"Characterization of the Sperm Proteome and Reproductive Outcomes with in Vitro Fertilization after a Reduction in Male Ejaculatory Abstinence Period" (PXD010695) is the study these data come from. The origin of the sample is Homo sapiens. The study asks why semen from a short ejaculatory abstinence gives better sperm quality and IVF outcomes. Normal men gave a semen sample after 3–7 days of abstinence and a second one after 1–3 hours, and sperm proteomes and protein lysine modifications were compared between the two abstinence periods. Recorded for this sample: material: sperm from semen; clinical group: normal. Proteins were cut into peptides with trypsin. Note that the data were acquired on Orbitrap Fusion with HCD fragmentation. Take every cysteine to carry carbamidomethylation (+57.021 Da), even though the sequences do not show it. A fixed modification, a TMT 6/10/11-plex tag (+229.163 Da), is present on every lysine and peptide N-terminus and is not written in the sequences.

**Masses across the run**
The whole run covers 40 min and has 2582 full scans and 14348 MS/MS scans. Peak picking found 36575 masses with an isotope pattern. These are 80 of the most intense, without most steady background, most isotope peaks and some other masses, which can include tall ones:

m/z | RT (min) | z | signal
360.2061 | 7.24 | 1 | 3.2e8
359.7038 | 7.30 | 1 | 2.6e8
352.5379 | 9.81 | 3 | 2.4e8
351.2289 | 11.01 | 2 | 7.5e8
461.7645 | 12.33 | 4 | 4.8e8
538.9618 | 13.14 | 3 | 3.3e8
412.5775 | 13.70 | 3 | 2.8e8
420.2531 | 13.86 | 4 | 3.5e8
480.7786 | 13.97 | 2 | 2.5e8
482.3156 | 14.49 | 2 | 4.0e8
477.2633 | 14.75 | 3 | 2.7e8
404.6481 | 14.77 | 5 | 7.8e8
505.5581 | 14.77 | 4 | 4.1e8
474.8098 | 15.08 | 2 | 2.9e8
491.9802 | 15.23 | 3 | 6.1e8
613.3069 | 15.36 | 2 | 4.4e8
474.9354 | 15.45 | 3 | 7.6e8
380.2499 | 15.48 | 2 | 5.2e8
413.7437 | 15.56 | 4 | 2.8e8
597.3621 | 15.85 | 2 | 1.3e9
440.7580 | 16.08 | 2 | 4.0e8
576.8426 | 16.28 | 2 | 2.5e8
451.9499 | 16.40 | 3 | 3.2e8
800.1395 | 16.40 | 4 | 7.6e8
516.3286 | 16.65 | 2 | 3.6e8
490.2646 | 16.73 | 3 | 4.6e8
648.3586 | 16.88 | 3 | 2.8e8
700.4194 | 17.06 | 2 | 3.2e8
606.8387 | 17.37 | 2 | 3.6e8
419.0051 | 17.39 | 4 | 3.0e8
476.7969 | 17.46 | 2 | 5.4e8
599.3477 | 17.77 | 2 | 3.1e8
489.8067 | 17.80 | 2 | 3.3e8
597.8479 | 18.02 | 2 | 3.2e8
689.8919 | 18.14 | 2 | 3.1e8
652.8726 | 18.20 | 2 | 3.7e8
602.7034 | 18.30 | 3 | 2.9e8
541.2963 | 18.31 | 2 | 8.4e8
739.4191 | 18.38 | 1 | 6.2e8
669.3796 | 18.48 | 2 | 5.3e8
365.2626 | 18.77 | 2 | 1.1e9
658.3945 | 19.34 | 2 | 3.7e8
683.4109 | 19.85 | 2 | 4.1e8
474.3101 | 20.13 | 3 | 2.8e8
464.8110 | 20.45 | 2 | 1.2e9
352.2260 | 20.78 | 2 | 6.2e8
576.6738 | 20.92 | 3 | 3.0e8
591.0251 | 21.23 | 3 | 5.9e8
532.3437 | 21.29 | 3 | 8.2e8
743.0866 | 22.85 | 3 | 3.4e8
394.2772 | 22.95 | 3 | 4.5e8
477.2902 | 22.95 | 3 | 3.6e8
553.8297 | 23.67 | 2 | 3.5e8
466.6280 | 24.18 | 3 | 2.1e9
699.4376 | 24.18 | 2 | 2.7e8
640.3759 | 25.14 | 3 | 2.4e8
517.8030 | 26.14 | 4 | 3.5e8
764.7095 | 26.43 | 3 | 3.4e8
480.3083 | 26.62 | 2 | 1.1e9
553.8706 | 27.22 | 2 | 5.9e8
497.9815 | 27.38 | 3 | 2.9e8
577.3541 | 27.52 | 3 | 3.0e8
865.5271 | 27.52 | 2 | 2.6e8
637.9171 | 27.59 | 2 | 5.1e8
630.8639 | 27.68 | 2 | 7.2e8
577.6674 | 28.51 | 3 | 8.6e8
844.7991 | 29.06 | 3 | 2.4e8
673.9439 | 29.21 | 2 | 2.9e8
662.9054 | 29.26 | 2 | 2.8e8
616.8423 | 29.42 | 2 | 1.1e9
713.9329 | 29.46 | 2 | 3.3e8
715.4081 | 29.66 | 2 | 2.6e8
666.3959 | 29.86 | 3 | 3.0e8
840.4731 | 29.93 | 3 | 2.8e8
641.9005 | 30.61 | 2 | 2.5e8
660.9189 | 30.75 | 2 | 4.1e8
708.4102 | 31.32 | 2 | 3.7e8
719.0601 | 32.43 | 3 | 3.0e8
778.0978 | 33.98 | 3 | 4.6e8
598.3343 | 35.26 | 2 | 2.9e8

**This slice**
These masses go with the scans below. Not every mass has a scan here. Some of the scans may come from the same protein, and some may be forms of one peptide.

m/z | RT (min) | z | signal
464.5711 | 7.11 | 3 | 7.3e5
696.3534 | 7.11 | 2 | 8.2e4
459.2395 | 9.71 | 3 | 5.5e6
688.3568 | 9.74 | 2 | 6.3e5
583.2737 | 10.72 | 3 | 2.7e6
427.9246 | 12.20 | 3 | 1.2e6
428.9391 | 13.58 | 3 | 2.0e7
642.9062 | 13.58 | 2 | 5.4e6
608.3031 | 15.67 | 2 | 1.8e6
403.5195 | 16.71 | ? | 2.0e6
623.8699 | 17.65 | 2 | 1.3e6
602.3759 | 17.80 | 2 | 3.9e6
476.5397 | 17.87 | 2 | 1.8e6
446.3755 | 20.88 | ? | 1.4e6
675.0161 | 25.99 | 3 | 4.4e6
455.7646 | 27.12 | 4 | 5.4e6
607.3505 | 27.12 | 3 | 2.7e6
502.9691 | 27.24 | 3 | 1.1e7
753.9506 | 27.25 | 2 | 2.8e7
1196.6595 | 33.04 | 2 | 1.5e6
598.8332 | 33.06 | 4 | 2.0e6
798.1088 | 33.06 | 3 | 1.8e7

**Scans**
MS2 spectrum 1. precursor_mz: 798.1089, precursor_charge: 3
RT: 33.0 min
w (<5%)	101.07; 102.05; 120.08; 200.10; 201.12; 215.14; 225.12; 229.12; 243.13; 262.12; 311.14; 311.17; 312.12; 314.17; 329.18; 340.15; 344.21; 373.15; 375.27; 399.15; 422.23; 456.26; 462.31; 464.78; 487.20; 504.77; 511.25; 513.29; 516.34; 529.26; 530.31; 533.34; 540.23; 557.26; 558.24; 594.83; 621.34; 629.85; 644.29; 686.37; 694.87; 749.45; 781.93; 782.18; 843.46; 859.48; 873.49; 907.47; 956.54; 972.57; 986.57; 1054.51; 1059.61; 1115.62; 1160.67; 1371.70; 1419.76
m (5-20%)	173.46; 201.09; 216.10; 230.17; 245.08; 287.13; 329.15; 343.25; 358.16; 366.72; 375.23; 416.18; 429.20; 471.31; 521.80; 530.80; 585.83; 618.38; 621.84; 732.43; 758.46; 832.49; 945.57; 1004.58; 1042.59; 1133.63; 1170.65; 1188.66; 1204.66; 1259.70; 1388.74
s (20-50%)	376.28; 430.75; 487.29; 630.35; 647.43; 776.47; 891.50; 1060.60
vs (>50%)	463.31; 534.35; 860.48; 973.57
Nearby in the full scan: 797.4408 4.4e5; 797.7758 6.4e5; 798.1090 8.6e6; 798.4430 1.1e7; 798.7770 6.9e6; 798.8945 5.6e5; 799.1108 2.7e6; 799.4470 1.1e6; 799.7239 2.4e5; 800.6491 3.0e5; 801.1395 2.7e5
Labelled peaks: y1 (376.28), y2 (463.31), y3 (534.35), y4 (647.43), y5 (776.47), y6 (891.50), y7 (1004.58), y8 (1133.63), y9 (1204.66), y11 (1419.76), b1 (343.25), b2 (471.31), b3 (618.38), b4 (732.43), b5 (860.48), b6 (973.57), b7 (1060.60), b8 (1188.66), b9 (1259.70), b10 (1388.74), y3-H2O (516.34), y5-H2O (758.46), y6-H2O (873.49), y7-H2O (986.57), y8-H2O (1115.62), b5-NH3 (843.46), b6-NH3 (956.54), b7-H2O (1042.59), b8-H2O (1170.65), b10-NH3 (1371.70), a5 (832.49), a6 (945.57), a8 (1160.67), QA internal (200.10), AE internal (201.09), LS internal (201.12), EL-CO internal (215.14), SQ internal (216.10), EL-H2O internal (225.12), LD internal (229.12), EL internal (243.13), DE internal (245.08), FN internal (262.12), SQA internal (287.13), QAE-H2O internal (311.14), QLS-H2O internal (311.17), AEL internal (314.17), QAE internal (329.15), QLS internal (329.18), ELD-H2O internal (340.15), ELD internal (358.16), SQAE internal (416.18), AELD internal (429.20), ELDE internal (487.20), immonium Q (101.07), immonium E (102.05), immonium F (120.08), intact tag (230.17)
Peptide: LQFNQLSQAELDELASK, very high

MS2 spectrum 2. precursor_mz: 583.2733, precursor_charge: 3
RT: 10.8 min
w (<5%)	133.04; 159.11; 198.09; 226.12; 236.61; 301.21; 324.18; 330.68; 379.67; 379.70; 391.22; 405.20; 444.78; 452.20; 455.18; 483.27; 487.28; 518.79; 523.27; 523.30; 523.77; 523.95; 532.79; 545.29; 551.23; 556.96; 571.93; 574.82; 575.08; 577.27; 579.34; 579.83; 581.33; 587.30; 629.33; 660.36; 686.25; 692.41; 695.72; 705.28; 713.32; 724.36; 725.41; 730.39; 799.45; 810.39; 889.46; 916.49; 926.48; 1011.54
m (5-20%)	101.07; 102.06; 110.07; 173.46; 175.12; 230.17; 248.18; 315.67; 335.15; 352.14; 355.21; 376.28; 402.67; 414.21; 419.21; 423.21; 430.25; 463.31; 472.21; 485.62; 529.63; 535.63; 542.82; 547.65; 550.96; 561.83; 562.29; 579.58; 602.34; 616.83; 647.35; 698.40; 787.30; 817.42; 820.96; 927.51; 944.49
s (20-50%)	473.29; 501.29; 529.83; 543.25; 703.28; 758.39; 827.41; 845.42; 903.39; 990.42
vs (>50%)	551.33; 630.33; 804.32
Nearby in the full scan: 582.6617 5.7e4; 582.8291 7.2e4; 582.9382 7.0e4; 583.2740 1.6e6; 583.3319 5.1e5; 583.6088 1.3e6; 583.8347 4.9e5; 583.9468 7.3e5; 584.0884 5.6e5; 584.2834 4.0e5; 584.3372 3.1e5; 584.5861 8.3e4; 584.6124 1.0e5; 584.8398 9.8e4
Labelled peaks: y1 (175.12), y2 (335.15), y3 (472.21), y3++ (236.61), y4 (543.25), y5 (703.28), y5++ (352.14), y6 (804.32), y6++ (402.67), y7 (903.39), y7++ (452.20), y8 (990.42), b1 (301.21), b2 (430.25), b3 (501.29), b4 (630.33), b5 (758.39), b6 (845.42), b7 (944.49), y3-NH3 (455.18), y5-NH3 (686.25), y6-NH3 (787.30), y9-NH3++ (551.23), b3-H2O (483.27), b6-H2O (827.41), b7-H2O (926.48), a3 (473.29), a4 (602.34), a5 (730.39), a6 (817.42), a7 (916.49), precursor-H2O+++ (577.27), immonium Q (101.07), immonium E (102.06), immonium H (110.07), immonium C(cam) (133.04), intact tag (230.17)
Peptide: AEAEQSVTCAHCR, very high

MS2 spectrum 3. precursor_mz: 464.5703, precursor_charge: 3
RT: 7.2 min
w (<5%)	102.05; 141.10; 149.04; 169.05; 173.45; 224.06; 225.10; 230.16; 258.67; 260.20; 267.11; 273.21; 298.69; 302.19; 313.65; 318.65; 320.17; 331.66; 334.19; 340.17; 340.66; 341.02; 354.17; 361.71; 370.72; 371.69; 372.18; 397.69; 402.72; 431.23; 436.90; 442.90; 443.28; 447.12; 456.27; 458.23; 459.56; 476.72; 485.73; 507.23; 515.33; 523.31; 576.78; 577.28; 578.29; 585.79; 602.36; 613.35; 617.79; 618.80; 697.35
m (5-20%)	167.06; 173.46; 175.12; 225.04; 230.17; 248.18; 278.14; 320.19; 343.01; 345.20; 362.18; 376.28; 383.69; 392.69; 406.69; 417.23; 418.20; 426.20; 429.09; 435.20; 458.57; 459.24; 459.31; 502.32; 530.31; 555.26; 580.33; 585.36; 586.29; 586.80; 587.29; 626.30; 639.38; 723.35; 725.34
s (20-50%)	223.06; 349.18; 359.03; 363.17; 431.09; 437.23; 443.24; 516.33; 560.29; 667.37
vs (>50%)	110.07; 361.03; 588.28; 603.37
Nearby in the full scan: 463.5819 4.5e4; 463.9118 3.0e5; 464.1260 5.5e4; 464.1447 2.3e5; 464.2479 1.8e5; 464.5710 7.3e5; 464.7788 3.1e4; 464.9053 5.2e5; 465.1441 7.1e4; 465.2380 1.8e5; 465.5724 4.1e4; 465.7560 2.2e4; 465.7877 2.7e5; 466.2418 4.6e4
Labelled peaks: y1 (376.28), y2 (523.31), y3 (580.33), y4 (667.37), y4++ (334.19), y5++ (402.72), b1 (345.20), b2 (459.24), b3 (588.28), b4 (725.34), b4++ (363.17), b5++ (406.69), b6++ (435.20), y2-CH4SO (459.31), y3-CH4SO (516.33), y4-CH4SO (603.37), y4-CH4SO++ (302.19), y5-CH4SO++ (370.72), y6-H2O++ (458.23), b4-H2O++ (354.17), b5-H2O++ (397.69), b6-H2O++ (426.20), a3 (560.29), a4 (697.35), precursor-CH4SO+++ (443.24), precursor-H2O+++ (458.57), immonium E (102.05), immonium H (110.07), intact tag (230.17)
Peptide: DNEHSGM(ox)K, very high

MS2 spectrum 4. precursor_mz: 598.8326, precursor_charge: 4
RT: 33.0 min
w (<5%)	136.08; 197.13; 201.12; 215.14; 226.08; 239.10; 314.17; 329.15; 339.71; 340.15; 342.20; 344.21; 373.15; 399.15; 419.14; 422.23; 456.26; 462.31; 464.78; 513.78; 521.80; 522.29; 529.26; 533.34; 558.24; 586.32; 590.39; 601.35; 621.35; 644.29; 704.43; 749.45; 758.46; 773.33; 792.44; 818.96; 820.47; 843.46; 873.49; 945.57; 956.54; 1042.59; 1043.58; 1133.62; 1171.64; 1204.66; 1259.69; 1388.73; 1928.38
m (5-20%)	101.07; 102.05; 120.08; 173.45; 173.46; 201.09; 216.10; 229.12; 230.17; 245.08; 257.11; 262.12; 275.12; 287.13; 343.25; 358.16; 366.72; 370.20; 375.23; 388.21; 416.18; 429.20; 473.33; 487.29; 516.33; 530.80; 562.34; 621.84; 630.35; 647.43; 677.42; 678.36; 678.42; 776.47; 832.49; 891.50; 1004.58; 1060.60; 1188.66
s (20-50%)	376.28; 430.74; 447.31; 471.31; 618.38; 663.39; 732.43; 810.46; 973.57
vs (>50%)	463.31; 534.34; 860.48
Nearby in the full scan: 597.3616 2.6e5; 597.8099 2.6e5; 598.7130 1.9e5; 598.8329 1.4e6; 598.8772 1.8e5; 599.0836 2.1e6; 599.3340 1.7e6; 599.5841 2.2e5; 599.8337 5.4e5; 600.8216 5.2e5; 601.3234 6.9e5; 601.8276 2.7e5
The same neutral mass as scan 1, in a different charge state and at about the same time. Recurring here: scan 1's y2, y3, y4, y5, y6, y7, y8 and y9.
Labelled peaks: y1 (376.28), y2 (463.31), y3 (534.34), y4 (647.43), y5 (776.47), y6 (891.50), y7 (1004.58), y8 (1133.62), y9 (1204.66), b1 (343.25), b2 (471.31), b3 (618.38), b4 (732.43), b5 (860.48), b6 (973.57), b7 (1060.60), b8 (1188.66), b9 (1259.69), b10 (1388.73), y3-H2O (516.33), y5-H2O (758.46), y6-H2O (873.49), b3-NH3 (601.35), b5-NH3 (843.46), b6-NH3 (956.54), b7-H2O (1042.59), b7-NH3 (1043.58), a3 (590.39), a4 (704.43), a5 (832.49), a6 (945.57), AE internal (201.09), LS internal (201.12), SQ internal (216.10), LD internal (229.12), DE internal (245.08), FN internal (262.12), SQA internal (287.13), AEL internal (314.17), QAE internal (329.15), ELD-H2O internal (340.15), ELD internal (358.16), SQAE internal (416.18), AELD internal (429.20), immonium Q (101.07), immonium E (102.05), immonium F (120.08), intact tag (230.17)
Peptide: LQFNQLSQAELDELASK, very high

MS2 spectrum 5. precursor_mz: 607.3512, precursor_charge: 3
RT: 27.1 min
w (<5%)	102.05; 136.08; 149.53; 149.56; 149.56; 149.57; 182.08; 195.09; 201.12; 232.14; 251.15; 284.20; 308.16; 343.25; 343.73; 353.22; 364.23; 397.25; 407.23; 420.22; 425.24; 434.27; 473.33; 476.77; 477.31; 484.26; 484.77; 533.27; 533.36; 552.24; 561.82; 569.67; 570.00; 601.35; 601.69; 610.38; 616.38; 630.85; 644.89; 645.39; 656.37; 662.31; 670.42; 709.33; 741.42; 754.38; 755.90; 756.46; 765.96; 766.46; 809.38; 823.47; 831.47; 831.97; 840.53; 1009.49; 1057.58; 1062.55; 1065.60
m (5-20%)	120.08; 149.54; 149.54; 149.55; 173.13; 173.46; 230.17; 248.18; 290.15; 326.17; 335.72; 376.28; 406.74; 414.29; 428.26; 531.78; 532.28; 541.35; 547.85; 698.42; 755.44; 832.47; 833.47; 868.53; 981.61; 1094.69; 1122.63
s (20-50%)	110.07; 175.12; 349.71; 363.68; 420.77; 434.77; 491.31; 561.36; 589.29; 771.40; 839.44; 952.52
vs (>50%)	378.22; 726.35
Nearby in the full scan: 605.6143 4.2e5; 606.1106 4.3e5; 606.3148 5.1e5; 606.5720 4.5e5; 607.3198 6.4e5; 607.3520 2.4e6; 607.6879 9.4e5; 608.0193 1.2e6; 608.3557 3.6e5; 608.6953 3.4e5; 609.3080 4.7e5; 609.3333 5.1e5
Labelled peaks: y1 (175.12), y2 (290.15), y4 (532.28), y5 (589.29), y6 (726.35), y6++ (363.68), y7 (839.44), y7++ (420.22), y8 (952.52), y8++ (476.77), y9 (1065.60), y10 (1122.63), y10++ (561.82), b1 (343.25), b2 (414.29), b3 (561.36), b4 (698.42), b4++ (349.71), b5 (755.44), b5++ (378.22), b6 (868.53), b6++ (434.77), b7 (981.61), b7++ (491.31), b8 (1094.69), b8++ (547.85), b9++ (616.38), b10++ (644.89), b12++ (765.96), b13++ (823.47), y6-NH3 (709.33), a3 (533.36), a4 (670.42), a6 (840.53), precursor-H2O+++ (601.35), HG internal (195.09), LH internal (251.15), GIL internal (284.20), immonium E (102.05), immonium H (110.07), immonium F (120.08), intact tag (230.17), precursor-H2O+++ 13C (601.69), b10++ 13C (645.39), b12++ 13C (766.46)
Peptide: LAFHGILLHGLEDR, very high

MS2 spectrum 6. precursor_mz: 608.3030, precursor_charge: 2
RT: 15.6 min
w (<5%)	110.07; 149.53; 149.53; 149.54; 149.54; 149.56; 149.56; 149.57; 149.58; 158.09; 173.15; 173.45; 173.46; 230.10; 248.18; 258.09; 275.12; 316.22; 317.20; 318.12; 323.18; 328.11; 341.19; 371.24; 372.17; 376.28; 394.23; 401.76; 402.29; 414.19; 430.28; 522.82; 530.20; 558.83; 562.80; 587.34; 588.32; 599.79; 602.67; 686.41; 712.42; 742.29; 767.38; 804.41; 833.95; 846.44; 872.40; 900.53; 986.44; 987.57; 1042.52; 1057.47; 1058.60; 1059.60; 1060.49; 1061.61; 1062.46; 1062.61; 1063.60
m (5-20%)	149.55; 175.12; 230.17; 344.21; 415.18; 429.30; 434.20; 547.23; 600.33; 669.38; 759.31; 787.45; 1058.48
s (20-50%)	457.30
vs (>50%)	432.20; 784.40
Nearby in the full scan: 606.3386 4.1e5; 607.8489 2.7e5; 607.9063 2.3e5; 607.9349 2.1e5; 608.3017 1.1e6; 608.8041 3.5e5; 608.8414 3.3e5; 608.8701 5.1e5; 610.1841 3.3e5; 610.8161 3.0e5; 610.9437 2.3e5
Labelled peaks: y1 (175.12), y3 (432.20), y4 (547.23), y6 (759.31), y7 (872.40), b1 (344.21), b2 (457.30), b4 (669.38), b5 (784.40), y1-NH3 (158.09), y2-NH3 (318.12), y3-H2O (414.19), y3-NH3 (415.18), y4-NH3 (530.20), y6-NH3 (742.29), b5-NH3 (767.38), a1 (316.22), a2 (429.30), precursor-NH3++ (599.79), PC-CO internal (230.10), PC internal (258.09), PDD internal (328.11), intact tag (230.17)
Peptide: NIPDDPCR, very high

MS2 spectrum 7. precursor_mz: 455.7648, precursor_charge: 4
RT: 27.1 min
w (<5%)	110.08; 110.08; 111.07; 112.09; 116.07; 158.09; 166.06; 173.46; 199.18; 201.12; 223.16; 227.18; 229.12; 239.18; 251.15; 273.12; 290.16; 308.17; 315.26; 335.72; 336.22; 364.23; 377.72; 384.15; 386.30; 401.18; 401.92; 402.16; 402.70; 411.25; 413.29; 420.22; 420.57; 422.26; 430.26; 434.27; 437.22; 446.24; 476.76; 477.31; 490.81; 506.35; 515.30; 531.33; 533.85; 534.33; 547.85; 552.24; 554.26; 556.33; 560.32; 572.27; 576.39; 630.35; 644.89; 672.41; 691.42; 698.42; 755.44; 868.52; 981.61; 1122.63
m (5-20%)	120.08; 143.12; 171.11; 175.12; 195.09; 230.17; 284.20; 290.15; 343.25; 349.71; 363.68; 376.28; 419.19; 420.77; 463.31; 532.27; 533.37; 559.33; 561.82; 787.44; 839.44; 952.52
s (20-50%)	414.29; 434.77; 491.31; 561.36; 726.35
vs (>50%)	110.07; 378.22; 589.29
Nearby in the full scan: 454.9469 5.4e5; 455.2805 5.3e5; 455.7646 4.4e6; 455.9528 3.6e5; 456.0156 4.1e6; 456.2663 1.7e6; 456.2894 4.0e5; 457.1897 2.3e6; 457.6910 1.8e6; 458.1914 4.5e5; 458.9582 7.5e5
The same neutral mass as scan 5, at another charge and at about the same time. The peaks in common include that scan's y6, y6++, y7, y7++, y8, y8++, y10 and y10++.
Labelled peaks: y1 (175.12), y2 (290.15), y3 (419.19), y4 (532.27), y5 (589.29), y6 (726.35), y6++ (363.68), y7 (839.44), y7++ (420.22), y8 (952.52), y8++ (476.76), y10 (1122.63), y10++ (561.82), y11++ (630.35), y11+++ (420.57), b1 (343.25), b2 (414.29), b3 (561.36), b4 (698.42), b4++ (349.71), b5 (755.44), b5++ (378.22), b6 (868.52), b6++ (434.77), b7 (981.61), b7++ (491.31), b8++ (547.85), b9+++ (411.25), b10++ (644.89), b10+++ (430.26), y1-NH3 (158.09), y2-NH3 (273.12), y3-H2O (401.18), y3-NH3 (402.16), y5-NH3 (572.27), a1 (315.26), a2 (386.30), a3 (533.37), GI-CO internal (143.12), GI internal (171.11), HG internal (195.09), IL-CO internal (199.18), LH-CO internal (223.16), IL internal (227.18), LH internal (251.15), GIL internal (284.20), HGI internal (308.17), HGLE internal (437.22), immonium H (110.07), immonium R-NH3 (112.09), immonium F (120.08), intact tag (230.17)
Peptide: LAFHGILLHGLEDR, very high

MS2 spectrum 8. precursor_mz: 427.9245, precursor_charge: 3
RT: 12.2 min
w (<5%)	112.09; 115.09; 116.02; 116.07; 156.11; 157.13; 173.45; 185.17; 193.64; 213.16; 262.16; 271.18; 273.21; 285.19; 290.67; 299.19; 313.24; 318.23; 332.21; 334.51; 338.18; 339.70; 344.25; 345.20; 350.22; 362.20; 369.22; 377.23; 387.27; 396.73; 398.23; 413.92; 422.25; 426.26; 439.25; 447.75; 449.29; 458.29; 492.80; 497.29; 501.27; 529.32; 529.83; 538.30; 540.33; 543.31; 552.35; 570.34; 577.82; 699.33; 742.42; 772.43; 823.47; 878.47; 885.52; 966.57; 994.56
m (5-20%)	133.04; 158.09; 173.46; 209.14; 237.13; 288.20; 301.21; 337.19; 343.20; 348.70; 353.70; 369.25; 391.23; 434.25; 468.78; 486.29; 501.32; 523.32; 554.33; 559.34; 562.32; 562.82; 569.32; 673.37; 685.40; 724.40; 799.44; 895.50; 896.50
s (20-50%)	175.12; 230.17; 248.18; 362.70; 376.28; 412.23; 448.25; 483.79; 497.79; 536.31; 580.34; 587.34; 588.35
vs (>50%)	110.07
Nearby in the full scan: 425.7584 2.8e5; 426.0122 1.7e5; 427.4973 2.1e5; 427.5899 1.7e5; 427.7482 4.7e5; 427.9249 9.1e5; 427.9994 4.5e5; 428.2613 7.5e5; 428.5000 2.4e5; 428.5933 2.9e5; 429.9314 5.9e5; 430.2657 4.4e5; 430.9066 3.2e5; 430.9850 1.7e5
Labelled peaks: y1 (175.12), y2 (288.20), y3 (387.27), y4 (501.32), y5 (588.35), y6 (685.40), y6++ (343.20), y7 (742.42), y8 (799.44), y9 (896.50), b1++ (193.64), b4++ (299.19), b6++ (391.23), b7 (895.50), b7++ (448.25), b8 (994.56), b8++ (497.79), b9++ (554.33), y1-NH3 (158.09), y2-NH3 (271.18), y5-H2O (570.34), b3-NH3 (523.32), b3-NH3++ (262.16), b4-NH3 (580.34), b4-NH3++ (290.67), b7-NH3 (878.47), b7-H2O++ (439.25), a8 (966.57), precursor-NH3+++ (422.25), immonium R-NH3 (112.09), intact tag (230.17)
Peptide: RPGGPSNVLR, very high

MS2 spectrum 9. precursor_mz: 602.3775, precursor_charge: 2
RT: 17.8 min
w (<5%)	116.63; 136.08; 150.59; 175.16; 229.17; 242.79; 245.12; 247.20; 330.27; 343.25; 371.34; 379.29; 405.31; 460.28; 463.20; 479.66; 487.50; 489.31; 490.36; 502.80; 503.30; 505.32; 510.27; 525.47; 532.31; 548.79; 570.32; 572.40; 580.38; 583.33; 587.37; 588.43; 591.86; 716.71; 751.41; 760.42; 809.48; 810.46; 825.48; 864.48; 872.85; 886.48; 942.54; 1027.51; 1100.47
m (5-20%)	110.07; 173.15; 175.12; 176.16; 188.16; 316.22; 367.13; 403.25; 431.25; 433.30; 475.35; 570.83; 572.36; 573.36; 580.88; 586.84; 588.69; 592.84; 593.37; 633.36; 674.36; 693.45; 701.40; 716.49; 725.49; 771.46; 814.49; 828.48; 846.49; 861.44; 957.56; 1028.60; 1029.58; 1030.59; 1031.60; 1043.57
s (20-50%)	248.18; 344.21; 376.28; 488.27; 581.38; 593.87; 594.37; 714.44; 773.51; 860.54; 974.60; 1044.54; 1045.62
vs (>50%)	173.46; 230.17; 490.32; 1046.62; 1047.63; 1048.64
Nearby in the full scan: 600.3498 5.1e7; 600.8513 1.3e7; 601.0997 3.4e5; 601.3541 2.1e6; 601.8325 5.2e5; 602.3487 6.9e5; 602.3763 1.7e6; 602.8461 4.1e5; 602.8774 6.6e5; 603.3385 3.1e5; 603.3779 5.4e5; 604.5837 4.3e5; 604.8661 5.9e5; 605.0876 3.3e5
Labelled peaks: y1 (376.28), y2 (433.30), y3 (490.32), y5 (716.49), y6 (773.51), y7 (860.54), b1 (344.21), b2 (431.25), b3 (488.27), b5 (714.44), b6 (771.46), b7 (828.48), a1 (316.22), a2 (403.25), precursor-H2O++ (593.37), precursor-NH3++ (593.87), intact tag (230.17), precursor-NH3++ 13C (594.37)
Peptide: NSGIIGGK, very high

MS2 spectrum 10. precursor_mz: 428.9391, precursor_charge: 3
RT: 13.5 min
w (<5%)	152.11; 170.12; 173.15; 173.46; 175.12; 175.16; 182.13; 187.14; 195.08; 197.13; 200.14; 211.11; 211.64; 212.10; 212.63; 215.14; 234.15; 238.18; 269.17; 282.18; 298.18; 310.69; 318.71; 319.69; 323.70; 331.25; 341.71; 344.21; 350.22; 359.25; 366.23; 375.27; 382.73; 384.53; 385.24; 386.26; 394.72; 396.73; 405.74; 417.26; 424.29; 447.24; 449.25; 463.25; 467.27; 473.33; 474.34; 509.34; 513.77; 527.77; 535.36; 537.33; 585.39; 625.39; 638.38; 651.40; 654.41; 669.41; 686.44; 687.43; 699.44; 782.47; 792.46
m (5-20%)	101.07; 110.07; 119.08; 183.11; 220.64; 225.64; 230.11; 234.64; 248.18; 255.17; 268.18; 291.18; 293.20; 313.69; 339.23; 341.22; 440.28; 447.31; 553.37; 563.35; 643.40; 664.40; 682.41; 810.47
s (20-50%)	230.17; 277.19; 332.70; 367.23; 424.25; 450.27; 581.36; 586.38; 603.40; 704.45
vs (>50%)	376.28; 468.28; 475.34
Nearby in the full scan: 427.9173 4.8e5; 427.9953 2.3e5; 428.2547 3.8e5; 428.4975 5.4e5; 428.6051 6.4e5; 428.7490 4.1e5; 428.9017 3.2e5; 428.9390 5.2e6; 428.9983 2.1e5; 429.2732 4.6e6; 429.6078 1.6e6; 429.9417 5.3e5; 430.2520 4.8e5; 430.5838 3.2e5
Labelled peaks: y1 (376.28), y2 (475.34), y2++ (238.18), y3 (603.40), y4 (704.45), b1 (367.23), b2 (468.28), b2++ (234.64), b3 (581.36), b3++ (291.18), b4 (682.41), b4++ (341.71), b5 (810.47), b5++ (405.74), y1-NH3 (359.25), y3-H2O (585.39), y3-NH3 (586.38), y4-H2O (686.44), y4-NH3 (687.43), y4-NH3++ (344.21), b2-H2O (450.27), b2-H2O++ (225.64), b3-H2O (563.35), b3-H2O++ (282.18), b4-H2O (664.40), b4-H2O++ (332.70), b5-H2O (792.46), b5-H2O++ (396.73), a1 (339.23), a2 (440.28), a3 (553.37), a4 (654.41), a5 (782.47), TL-CO internal (187.14), TL-H2O internal (197.13), TQ-H2O internal (212.10), TL internal (215.14), TQ internal (230.11), immonium Q (101.07), immonium H (110.07), intact tag (230.17)
Peptide: HTLTQVK, very high

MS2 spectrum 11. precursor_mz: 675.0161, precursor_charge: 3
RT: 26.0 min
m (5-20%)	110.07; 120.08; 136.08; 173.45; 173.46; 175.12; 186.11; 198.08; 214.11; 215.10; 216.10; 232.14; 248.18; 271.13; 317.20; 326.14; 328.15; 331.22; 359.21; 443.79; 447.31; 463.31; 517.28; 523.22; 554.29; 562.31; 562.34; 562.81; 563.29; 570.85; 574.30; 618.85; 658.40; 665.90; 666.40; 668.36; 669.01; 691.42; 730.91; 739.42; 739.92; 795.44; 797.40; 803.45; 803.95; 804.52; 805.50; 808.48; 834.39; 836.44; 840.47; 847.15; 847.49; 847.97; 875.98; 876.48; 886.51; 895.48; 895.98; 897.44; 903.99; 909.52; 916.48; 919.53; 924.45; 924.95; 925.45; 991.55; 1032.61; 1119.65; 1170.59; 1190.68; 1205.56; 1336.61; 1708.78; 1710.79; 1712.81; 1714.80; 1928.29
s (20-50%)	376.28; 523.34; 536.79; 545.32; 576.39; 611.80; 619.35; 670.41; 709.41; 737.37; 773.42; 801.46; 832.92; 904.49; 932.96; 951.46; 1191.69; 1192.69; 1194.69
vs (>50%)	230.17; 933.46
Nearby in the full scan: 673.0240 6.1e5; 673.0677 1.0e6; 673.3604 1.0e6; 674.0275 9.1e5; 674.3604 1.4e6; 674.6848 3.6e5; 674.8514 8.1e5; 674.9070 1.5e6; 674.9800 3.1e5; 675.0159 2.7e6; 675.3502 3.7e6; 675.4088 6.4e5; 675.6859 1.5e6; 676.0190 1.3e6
Labelled peaks: y1 (376.28), y2 (523.34), y3 (670.41), y4 (801.46), y5 (916.48), y6++ (536.79), y11++ (797.40), y12++ (832.92), b1 (359.21), b3 (517.28), b4 (574.30), b5 (737.37), b6 (836.44), b7 (951.46), b8++ (554.29), b9++ (611.80), y7-NH3 (1170.59), b7-H2O (933.46), b9-NH3 (1205.56), b10-NH3 (1336.61), a1 (331.22), precursor-H2O+++ (669.01), ASG internal (216.10), immonium F (120.08), immonium Y (136.08), intact tag (230.17)
Peptide: EASGYVDRDMFFK, very high
Another precursor seems to contribute: SLDLDISK, charge 2, m/z 674.91; its peaks: y2 (463.31), b3 (545.32), y3 (576.39), b4 (658.40), y4 (691.42), b5 (773.42), b6 (886.51), y6 (919.53), y7 (1032.61)

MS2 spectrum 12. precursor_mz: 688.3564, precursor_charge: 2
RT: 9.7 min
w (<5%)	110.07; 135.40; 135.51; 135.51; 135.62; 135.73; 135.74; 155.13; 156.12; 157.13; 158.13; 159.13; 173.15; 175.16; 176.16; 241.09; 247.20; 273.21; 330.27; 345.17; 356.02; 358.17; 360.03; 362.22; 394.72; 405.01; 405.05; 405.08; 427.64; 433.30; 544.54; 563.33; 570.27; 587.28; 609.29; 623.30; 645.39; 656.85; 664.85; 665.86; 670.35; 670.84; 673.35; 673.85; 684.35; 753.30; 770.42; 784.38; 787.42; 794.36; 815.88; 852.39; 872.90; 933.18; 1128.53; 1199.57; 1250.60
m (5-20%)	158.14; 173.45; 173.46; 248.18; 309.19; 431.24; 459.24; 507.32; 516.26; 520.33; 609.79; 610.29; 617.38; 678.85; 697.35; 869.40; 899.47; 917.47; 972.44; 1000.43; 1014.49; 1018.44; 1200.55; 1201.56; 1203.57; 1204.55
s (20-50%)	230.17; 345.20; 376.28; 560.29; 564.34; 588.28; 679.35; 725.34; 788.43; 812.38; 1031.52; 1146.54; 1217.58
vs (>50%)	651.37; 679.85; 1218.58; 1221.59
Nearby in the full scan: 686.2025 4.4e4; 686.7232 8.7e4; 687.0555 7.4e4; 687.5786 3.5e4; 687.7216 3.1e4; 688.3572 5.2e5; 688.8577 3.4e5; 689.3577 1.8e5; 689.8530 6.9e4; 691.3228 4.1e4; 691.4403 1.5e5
Against scan 3, the neutral mass is about 15.99 Da lighter. Shared peaks include scan 3's b1, b2, b3, b4 and y1. Moved by the same mass, divided by the ion's charge: that scan's y2 to 507.32, y3 to 564.34, y4 to 651.37, y5++ to 394.72.
Labelled peaks: y1 (376.28), y2 (507.32), y3 (564.34), y4 (651.37), y5 (788.43), y5++ (394.72), y6 (917.47), y7 (1031.52), y7++ (516.26), b1 (345.20), b2 (459.24), b3 (588.28), b4 (725.34), b5 (812.38), b6 (869.40), b7 (1000.43), y5-H2O (770.42), y6-H2O (899.47), y7-NH3 (1014.49), b3-H2O (570.27), b5-H2O (794.36), a2 (431.24), a3 (560.29), a4 (697.35), a5 (784.38), a7 (972.44), precursor-H2O++ (679.35), precursor-NH3++ (679.85), immonium H (110.07), intact tag (230.17)
Peptide: DNEHSGMK, very high

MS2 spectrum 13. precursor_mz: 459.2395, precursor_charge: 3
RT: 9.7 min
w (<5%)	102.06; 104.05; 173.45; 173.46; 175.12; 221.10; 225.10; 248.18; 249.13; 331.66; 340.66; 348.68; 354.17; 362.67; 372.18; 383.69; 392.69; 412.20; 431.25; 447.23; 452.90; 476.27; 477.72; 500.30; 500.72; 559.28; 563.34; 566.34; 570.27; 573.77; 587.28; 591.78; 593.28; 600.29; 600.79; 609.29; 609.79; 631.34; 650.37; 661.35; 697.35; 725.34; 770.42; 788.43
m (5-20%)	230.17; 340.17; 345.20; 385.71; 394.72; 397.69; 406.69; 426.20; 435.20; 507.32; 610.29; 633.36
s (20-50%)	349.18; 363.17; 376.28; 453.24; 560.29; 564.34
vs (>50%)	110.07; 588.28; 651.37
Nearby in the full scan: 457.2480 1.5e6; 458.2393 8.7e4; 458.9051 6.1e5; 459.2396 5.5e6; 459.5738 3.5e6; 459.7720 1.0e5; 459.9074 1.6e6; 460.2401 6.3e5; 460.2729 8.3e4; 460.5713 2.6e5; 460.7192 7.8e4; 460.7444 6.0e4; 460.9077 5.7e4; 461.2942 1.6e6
Same neutral mass as scan 12, at another charge and at about the same time. Shared peaks include that scan's b3, b4, y1, y2, y3, y4, y5 and y5++.
Labelled peaks: y1 (376.28), y2 (507.32), y3 (564.34), y4 (651.37), y5 (788.43), y5++ (394.72), b1 (345.20), b3 (588.28), b4 (725.34), b4++ (363.17), b5++ (406.69), b6++ (435.20), b7++ (500.72), y4-H2O (633.36), y5-H2O (770.42), y5-H2O++ (385.71), b3-H2O (570.27), b4-H2O++ (354.17), b5-H2O++ (397.69), b6-H2O++ (426.20), a2 (431.25), a3 (560.29), a4 (697.35), precursor-H2O+++ (453.24), HS internal (225.10), immonium E (102.06), immonium M (104.05), immonium H (110.07), intact tag (230.17)
Peptide: DNEHSGMK, very high

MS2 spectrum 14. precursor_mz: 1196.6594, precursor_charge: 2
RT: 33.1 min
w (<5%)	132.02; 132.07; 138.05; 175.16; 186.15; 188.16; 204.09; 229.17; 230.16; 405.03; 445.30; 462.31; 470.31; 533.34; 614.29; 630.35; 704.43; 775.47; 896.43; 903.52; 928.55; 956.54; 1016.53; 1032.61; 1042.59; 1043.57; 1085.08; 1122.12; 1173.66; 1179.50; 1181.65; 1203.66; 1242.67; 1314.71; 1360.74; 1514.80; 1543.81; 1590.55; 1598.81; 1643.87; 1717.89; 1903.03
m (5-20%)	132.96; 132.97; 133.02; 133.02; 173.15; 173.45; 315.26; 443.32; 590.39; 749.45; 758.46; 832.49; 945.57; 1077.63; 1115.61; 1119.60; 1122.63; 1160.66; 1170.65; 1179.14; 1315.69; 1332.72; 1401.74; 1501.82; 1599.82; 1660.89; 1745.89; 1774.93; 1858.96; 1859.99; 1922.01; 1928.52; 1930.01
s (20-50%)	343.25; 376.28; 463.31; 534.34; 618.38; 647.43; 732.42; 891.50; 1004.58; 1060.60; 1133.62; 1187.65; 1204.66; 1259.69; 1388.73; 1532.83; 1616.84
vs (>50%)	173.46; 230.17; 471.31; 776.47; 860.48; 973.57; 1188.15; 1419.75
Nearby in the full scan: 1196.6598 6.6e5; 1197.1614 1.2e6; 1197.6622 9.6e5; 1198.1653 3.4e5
The same neutral mass as scan 1, at another charge and at about the same time. Recurring here: that scan's y3, y4, y5, y6, y7, y8, y9 and y11.
Labelled peaks: y1 (376.28), y2 (463.31), y3 (534.34), y4 (647.43), y5 (776.47), y6 (891.50), y7 (1004.58), y8 (1133.62), y9 (1204.66), y10 (1332.72), y11 (1419.75), y12 (1532.83), y13 (1660.89), y14 (1774.93), y15 (1922.01), b1 (343.25), b2 (471.31), b3 (618.38), b4 (732.42), b5 (860.48), b6 (973.57), b7 (1060.60), b9 (1259.69), b10 (1388.73), b11 (1501.82), b12 (1616.84), b13 (1745.89), b15 (1930.01), y2-H2O (445.30), y5-H2O (758.46), y8-H2O (1115.61), y10-H2O (1314.71), y10-NH3 (1315.69), y11-H2O (1401.74), y13-NH3 (1643.87), y16-H2O++ (1016.53), b6-NH3 (956.54), b7-H2O (1042.59), b7-NH3 (1043.57), b8-H2O (1170.65), b9-NH3 (1242.67), b12-NH3 (1599.82), a1 (315.26), a2 (443.32), a3 (590.39), a4 (704.43), a5 (832.49), a6 (945.57), a7 (1032.61), a10 (1360.74), a13 (1717.89), precursor-H2O++ (1187.65), precursor-NH3++ (1188.15), intact tag (230.17)
Peptide: LQFNQLSQAELDELASK, very high

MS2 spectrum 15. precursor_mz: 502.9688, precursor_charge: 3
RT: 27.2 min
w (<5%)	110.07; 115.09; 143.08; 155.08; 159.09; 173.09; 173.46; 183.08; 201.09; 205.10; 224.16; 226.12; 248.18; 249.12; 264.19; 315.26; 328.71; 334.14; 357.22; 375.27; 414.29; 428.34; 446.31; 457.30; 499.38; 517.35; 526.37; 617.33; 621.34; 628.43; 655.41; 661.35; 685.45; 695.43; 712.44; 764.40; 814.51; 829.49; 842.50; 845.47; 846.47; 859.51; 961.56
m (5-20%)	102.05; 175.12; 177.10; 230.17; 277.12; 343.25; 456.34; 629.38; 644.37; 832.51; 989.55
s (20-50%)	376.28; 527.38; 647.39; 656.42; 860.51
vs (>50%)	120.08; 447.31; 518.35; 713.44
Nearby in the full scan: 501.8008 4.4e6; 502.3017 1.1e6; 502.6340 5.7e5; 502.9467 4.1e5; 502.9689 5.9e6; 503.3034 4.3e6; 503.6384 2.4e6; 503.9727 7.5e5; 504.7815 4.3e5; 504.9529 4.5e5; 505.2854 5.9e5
Labelled peaks: y1 (376.28), y2 (447.31), y2++ (224.16), y3 (518.35), y4 (647.39), b1 (343.25), b2 (456.34), b3 (527.38), b4 (656.42), b5 (713.44), b6 (860.51), b7 (989.55), y4-H2O (629.38), b5-H2O (695.43), b6-H2O (842.50), a1 (315.26), a2 (428.34), a3 (499.38), a4 (628.43), a5 (685.45), a6 (832.51), a7 (961.56), AA-CO internal (115.09), AA internal (143.08), AE-CO internal (173.09), GF-CO internal (177.10), AE-H2O internal (183.08), AE internal (201.09), GF internal (205.10), FE-CO internal (249.12), FE internal (277.12), EGF internal (334.14), immonium E (102.05), immonium F (120.08), intact tag (230.17)
Peptide: IIAEGFEAAK, very high

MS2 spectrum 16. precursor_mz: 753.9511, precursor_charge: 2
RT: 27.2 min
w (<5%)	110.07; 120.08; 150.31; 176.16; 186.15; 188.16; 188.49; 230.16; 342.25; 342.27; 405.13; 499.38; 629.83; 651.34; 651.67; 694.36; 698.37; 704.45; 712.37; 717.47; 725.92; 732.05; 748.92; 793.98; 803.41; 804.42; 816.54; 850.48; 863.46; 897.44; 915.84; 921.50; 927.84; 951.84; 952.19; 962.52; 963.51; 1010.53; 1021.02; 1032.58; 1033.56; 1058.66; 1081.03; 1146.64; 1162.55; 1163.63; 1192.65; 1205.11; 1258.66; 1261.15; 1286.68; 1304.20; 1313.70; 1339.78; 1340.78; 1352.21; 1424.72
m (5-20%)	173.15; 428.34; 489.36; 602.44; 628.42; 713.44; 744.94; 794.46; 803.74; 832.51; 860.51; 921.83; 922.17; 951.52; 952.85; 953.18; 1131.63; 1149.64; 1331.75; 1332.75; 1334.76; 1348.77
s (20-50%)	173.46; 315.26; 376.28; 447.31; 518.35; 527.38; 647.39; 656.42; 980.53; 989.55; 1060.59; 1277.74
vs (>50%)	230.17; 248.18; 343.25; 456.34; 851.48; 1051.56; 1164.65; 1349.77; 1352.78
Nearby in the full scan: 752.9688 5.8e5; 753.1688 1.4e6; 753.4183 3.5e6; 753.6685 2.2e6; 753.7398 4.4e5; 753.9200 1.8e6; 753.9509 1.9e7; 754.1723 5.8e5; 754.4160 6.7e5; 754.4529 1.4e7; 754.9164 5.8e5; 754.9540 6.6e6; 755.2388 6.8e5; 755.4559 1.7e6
Same neutral mass as scan 15, at another charge and at about the same time. Recurring here: that scan's b4, b5, b6, b7, y1, y2, y3 and y4.
Labelled peaks: y1 (376.28), y2 (447.31), y3 (518.35), y4 (647.39), y5 (794.46), y6 (851.48), y7 (980.53), y8 (1051.56), y9 (1164.65), b1 (343.25), b2 (456.34), b3 (527.38), b4 (656.42), b5 (713.44), b6 (860.51), b7 (989.55), b8 (1060.59), b9 (1131.63), y7-H2O (962.52), y7-NH3 (963.51), y8-H2O (1033.56), y9-H2O (1146.64), a1 (315.26), a2 (428.34), a3 (499.38), a4 (628.42), a6 (832.51), precursor-H2O++ (744.94), immonium F (120.08), intact tag (230.17)
Peptide: IIAEGFEAAK, very high

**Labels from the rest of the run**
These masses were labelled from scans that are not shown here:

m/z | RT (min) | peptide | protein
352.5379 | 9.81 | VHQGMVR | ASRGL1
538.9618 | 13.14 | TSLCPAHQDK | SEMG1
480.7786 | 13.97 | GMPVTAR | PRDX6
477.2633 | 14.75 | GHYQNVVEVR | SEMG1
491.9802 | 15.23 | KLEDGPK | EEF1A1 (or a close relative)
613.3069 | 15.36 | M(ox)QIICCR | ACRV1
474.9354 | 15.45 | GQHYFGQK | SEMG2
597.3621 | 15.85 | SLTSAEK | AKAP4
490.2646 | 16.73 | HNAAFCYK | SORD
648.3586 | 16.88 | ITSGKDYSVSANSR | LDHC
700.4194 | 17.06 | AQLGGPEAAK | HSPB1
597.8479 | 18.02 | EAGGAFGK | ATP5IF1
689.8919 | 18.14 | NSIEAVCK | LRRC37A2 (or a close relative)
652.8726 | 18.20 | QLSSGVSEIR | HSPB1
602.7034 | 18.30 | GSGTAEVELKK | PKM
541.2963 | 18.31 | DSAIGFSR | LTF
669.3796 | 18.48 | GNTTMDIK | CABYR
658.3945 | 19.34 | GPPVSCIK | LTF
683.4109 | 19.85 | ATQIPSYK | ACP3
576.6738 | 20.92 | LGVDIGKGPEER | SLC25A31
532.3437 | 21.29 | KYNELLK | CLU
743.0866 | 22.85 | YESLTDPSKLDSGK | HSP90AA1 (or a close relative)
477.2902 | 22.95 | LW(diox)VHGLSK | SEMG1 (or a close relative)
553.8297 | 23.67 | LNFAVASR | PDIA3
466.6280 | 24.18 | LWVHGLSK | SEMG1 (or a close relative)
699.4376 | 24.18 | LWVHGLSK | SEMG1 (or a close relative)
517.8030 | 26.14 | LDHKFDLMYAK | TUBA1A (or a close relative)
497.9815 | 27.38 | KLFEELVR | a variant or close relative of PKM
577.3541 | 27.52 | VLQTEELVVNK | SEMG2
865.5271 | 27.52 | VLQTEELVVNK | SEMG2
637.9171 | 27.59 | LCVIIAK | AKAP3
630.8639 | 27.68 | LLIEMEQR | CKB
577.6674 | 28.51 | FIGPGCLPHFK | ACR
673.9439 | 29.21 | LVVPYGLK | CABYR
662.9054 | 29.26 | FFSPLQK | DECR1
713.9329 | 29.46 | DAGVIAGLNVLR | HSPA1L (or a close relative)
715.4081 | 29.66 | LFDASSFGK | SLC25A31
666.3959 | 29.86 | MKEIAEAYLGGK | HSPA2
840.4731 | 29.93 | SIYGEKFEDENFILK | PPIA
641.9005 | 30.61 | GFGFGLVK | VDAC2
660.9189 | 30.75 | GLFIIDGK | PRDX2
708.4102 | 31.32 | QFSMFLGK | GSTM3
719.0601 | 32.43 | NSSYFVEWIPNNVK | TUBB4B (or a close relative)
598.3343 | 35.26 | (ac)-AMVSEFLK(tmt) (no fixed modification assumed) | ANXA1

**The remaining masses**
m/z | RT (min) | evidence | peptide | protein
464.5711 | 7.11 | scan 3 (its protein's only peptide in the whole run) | DNEHSGM(ox)K | SPMIP4 (rests on one peptide)
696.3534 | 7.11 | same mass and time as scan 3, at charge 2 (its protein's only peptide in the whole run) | DNEHSGM(ox)K | SPMIP4 (rests on one peptide)
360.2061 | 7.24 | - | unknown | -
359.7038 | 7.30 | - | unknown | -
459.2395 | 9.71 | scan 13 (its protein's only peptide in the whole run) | DNEHSGMK | SPMIP4 (rests on one peptide)
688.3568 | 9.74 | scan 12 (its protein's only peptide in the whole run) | DNEHSGMK | SPMIP4 (rests on one peptide)
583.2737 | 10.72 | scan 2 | AEAEQSVTCAHCR | ZZEF1
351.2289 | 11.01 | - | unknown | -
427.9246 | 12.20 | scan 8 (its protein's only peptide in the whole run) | RPGGPSNVLR | VPS53 (rests on one peptide)
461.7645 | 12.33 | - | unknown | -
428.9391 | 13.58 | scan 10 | HTLTQVK | CCT6B
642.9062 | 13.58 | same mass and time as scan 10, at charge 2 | HTLTQVK | CCT6B
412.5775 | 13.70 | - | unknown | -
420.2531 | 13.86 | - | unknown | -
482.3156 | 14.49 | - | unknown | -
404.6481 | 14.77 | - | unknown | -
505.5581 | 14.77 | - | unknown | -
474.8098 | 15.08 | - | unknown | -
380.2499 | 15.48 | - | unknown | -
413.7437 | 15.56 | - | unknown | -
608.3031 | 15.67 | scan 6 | NIPDDPCR | ZZEF1
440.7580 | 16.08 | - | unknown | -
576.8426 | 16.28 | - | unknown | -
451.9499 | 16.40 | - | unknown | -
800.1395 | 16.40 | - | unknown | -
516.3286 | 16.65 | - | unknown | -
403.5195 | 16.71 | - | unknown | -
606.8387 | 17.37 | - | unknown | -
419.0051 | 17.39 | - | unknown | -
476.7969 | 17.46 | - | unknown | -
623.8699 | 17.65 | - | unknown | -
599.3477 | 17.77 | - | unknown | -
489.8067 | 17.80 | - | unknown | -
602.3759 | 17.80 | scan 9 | NSGIIGGK | EFHC1
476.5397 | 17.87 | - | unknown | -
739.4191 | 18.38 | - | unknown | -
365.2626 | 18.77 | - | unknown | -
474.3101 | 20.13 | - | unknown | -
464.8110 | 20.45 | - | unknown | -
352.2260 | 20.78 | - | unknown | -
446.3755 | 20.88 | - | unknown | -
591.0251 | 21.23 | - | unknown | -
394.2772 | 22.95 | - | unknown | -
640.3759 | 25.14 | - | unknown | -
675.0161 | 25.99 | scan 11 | EASGYVDRDMFFK | EFHC1
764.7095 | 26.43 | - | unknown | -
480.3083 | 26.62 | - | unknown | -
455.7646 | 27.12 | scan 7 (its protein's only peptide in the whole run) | LAFHGILLHGLEDR | EEFSEC (rests on one peptide)
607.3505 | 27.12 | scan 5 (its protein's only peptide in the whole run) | LAFHGILLHGLEDR | EEFSEC (rests on one peptide)
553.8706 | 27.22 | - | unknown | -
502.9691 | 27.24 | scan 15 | IIAEGFEAAK | CCT6B
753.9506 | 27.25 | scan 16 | IIAEGFEAAK | CCT6B
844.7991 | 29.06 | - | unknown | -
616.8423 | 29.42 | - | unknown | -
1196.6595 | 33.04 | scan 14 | LQFNQLSQAELDELASK | EFHC1
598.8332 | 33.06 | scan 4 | LQFNQLSQAELDELASK | EFHC1
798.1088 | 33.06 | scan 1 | LQFNQLSQAELDELASK | EFHC1
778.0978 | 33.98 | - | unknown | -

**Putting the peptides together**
- Scans 1, 4, 9, 11 and 14: 3 peptides of EF-hand domain-containing protein 1 (EFHC1, Q5JVL4). These scans cover residues 52-68, 458-465 and 589-601 of its 640 residues.
- Scans 2 and 6: 2 peptides of Zinc finger ZZ-type and EF-hand domain-containing protein 1 (ZZEF1, O43149). These scans cover residues 708-720 and 1281-1288 of its 2961 residues.
- Scans 10, 15 and 16: 2 peptides of T-complex protein 1 subunit zeta-2 (CCT6B, Q92526). These scans cover residues 118-127 and 382-388 of its 530 residues.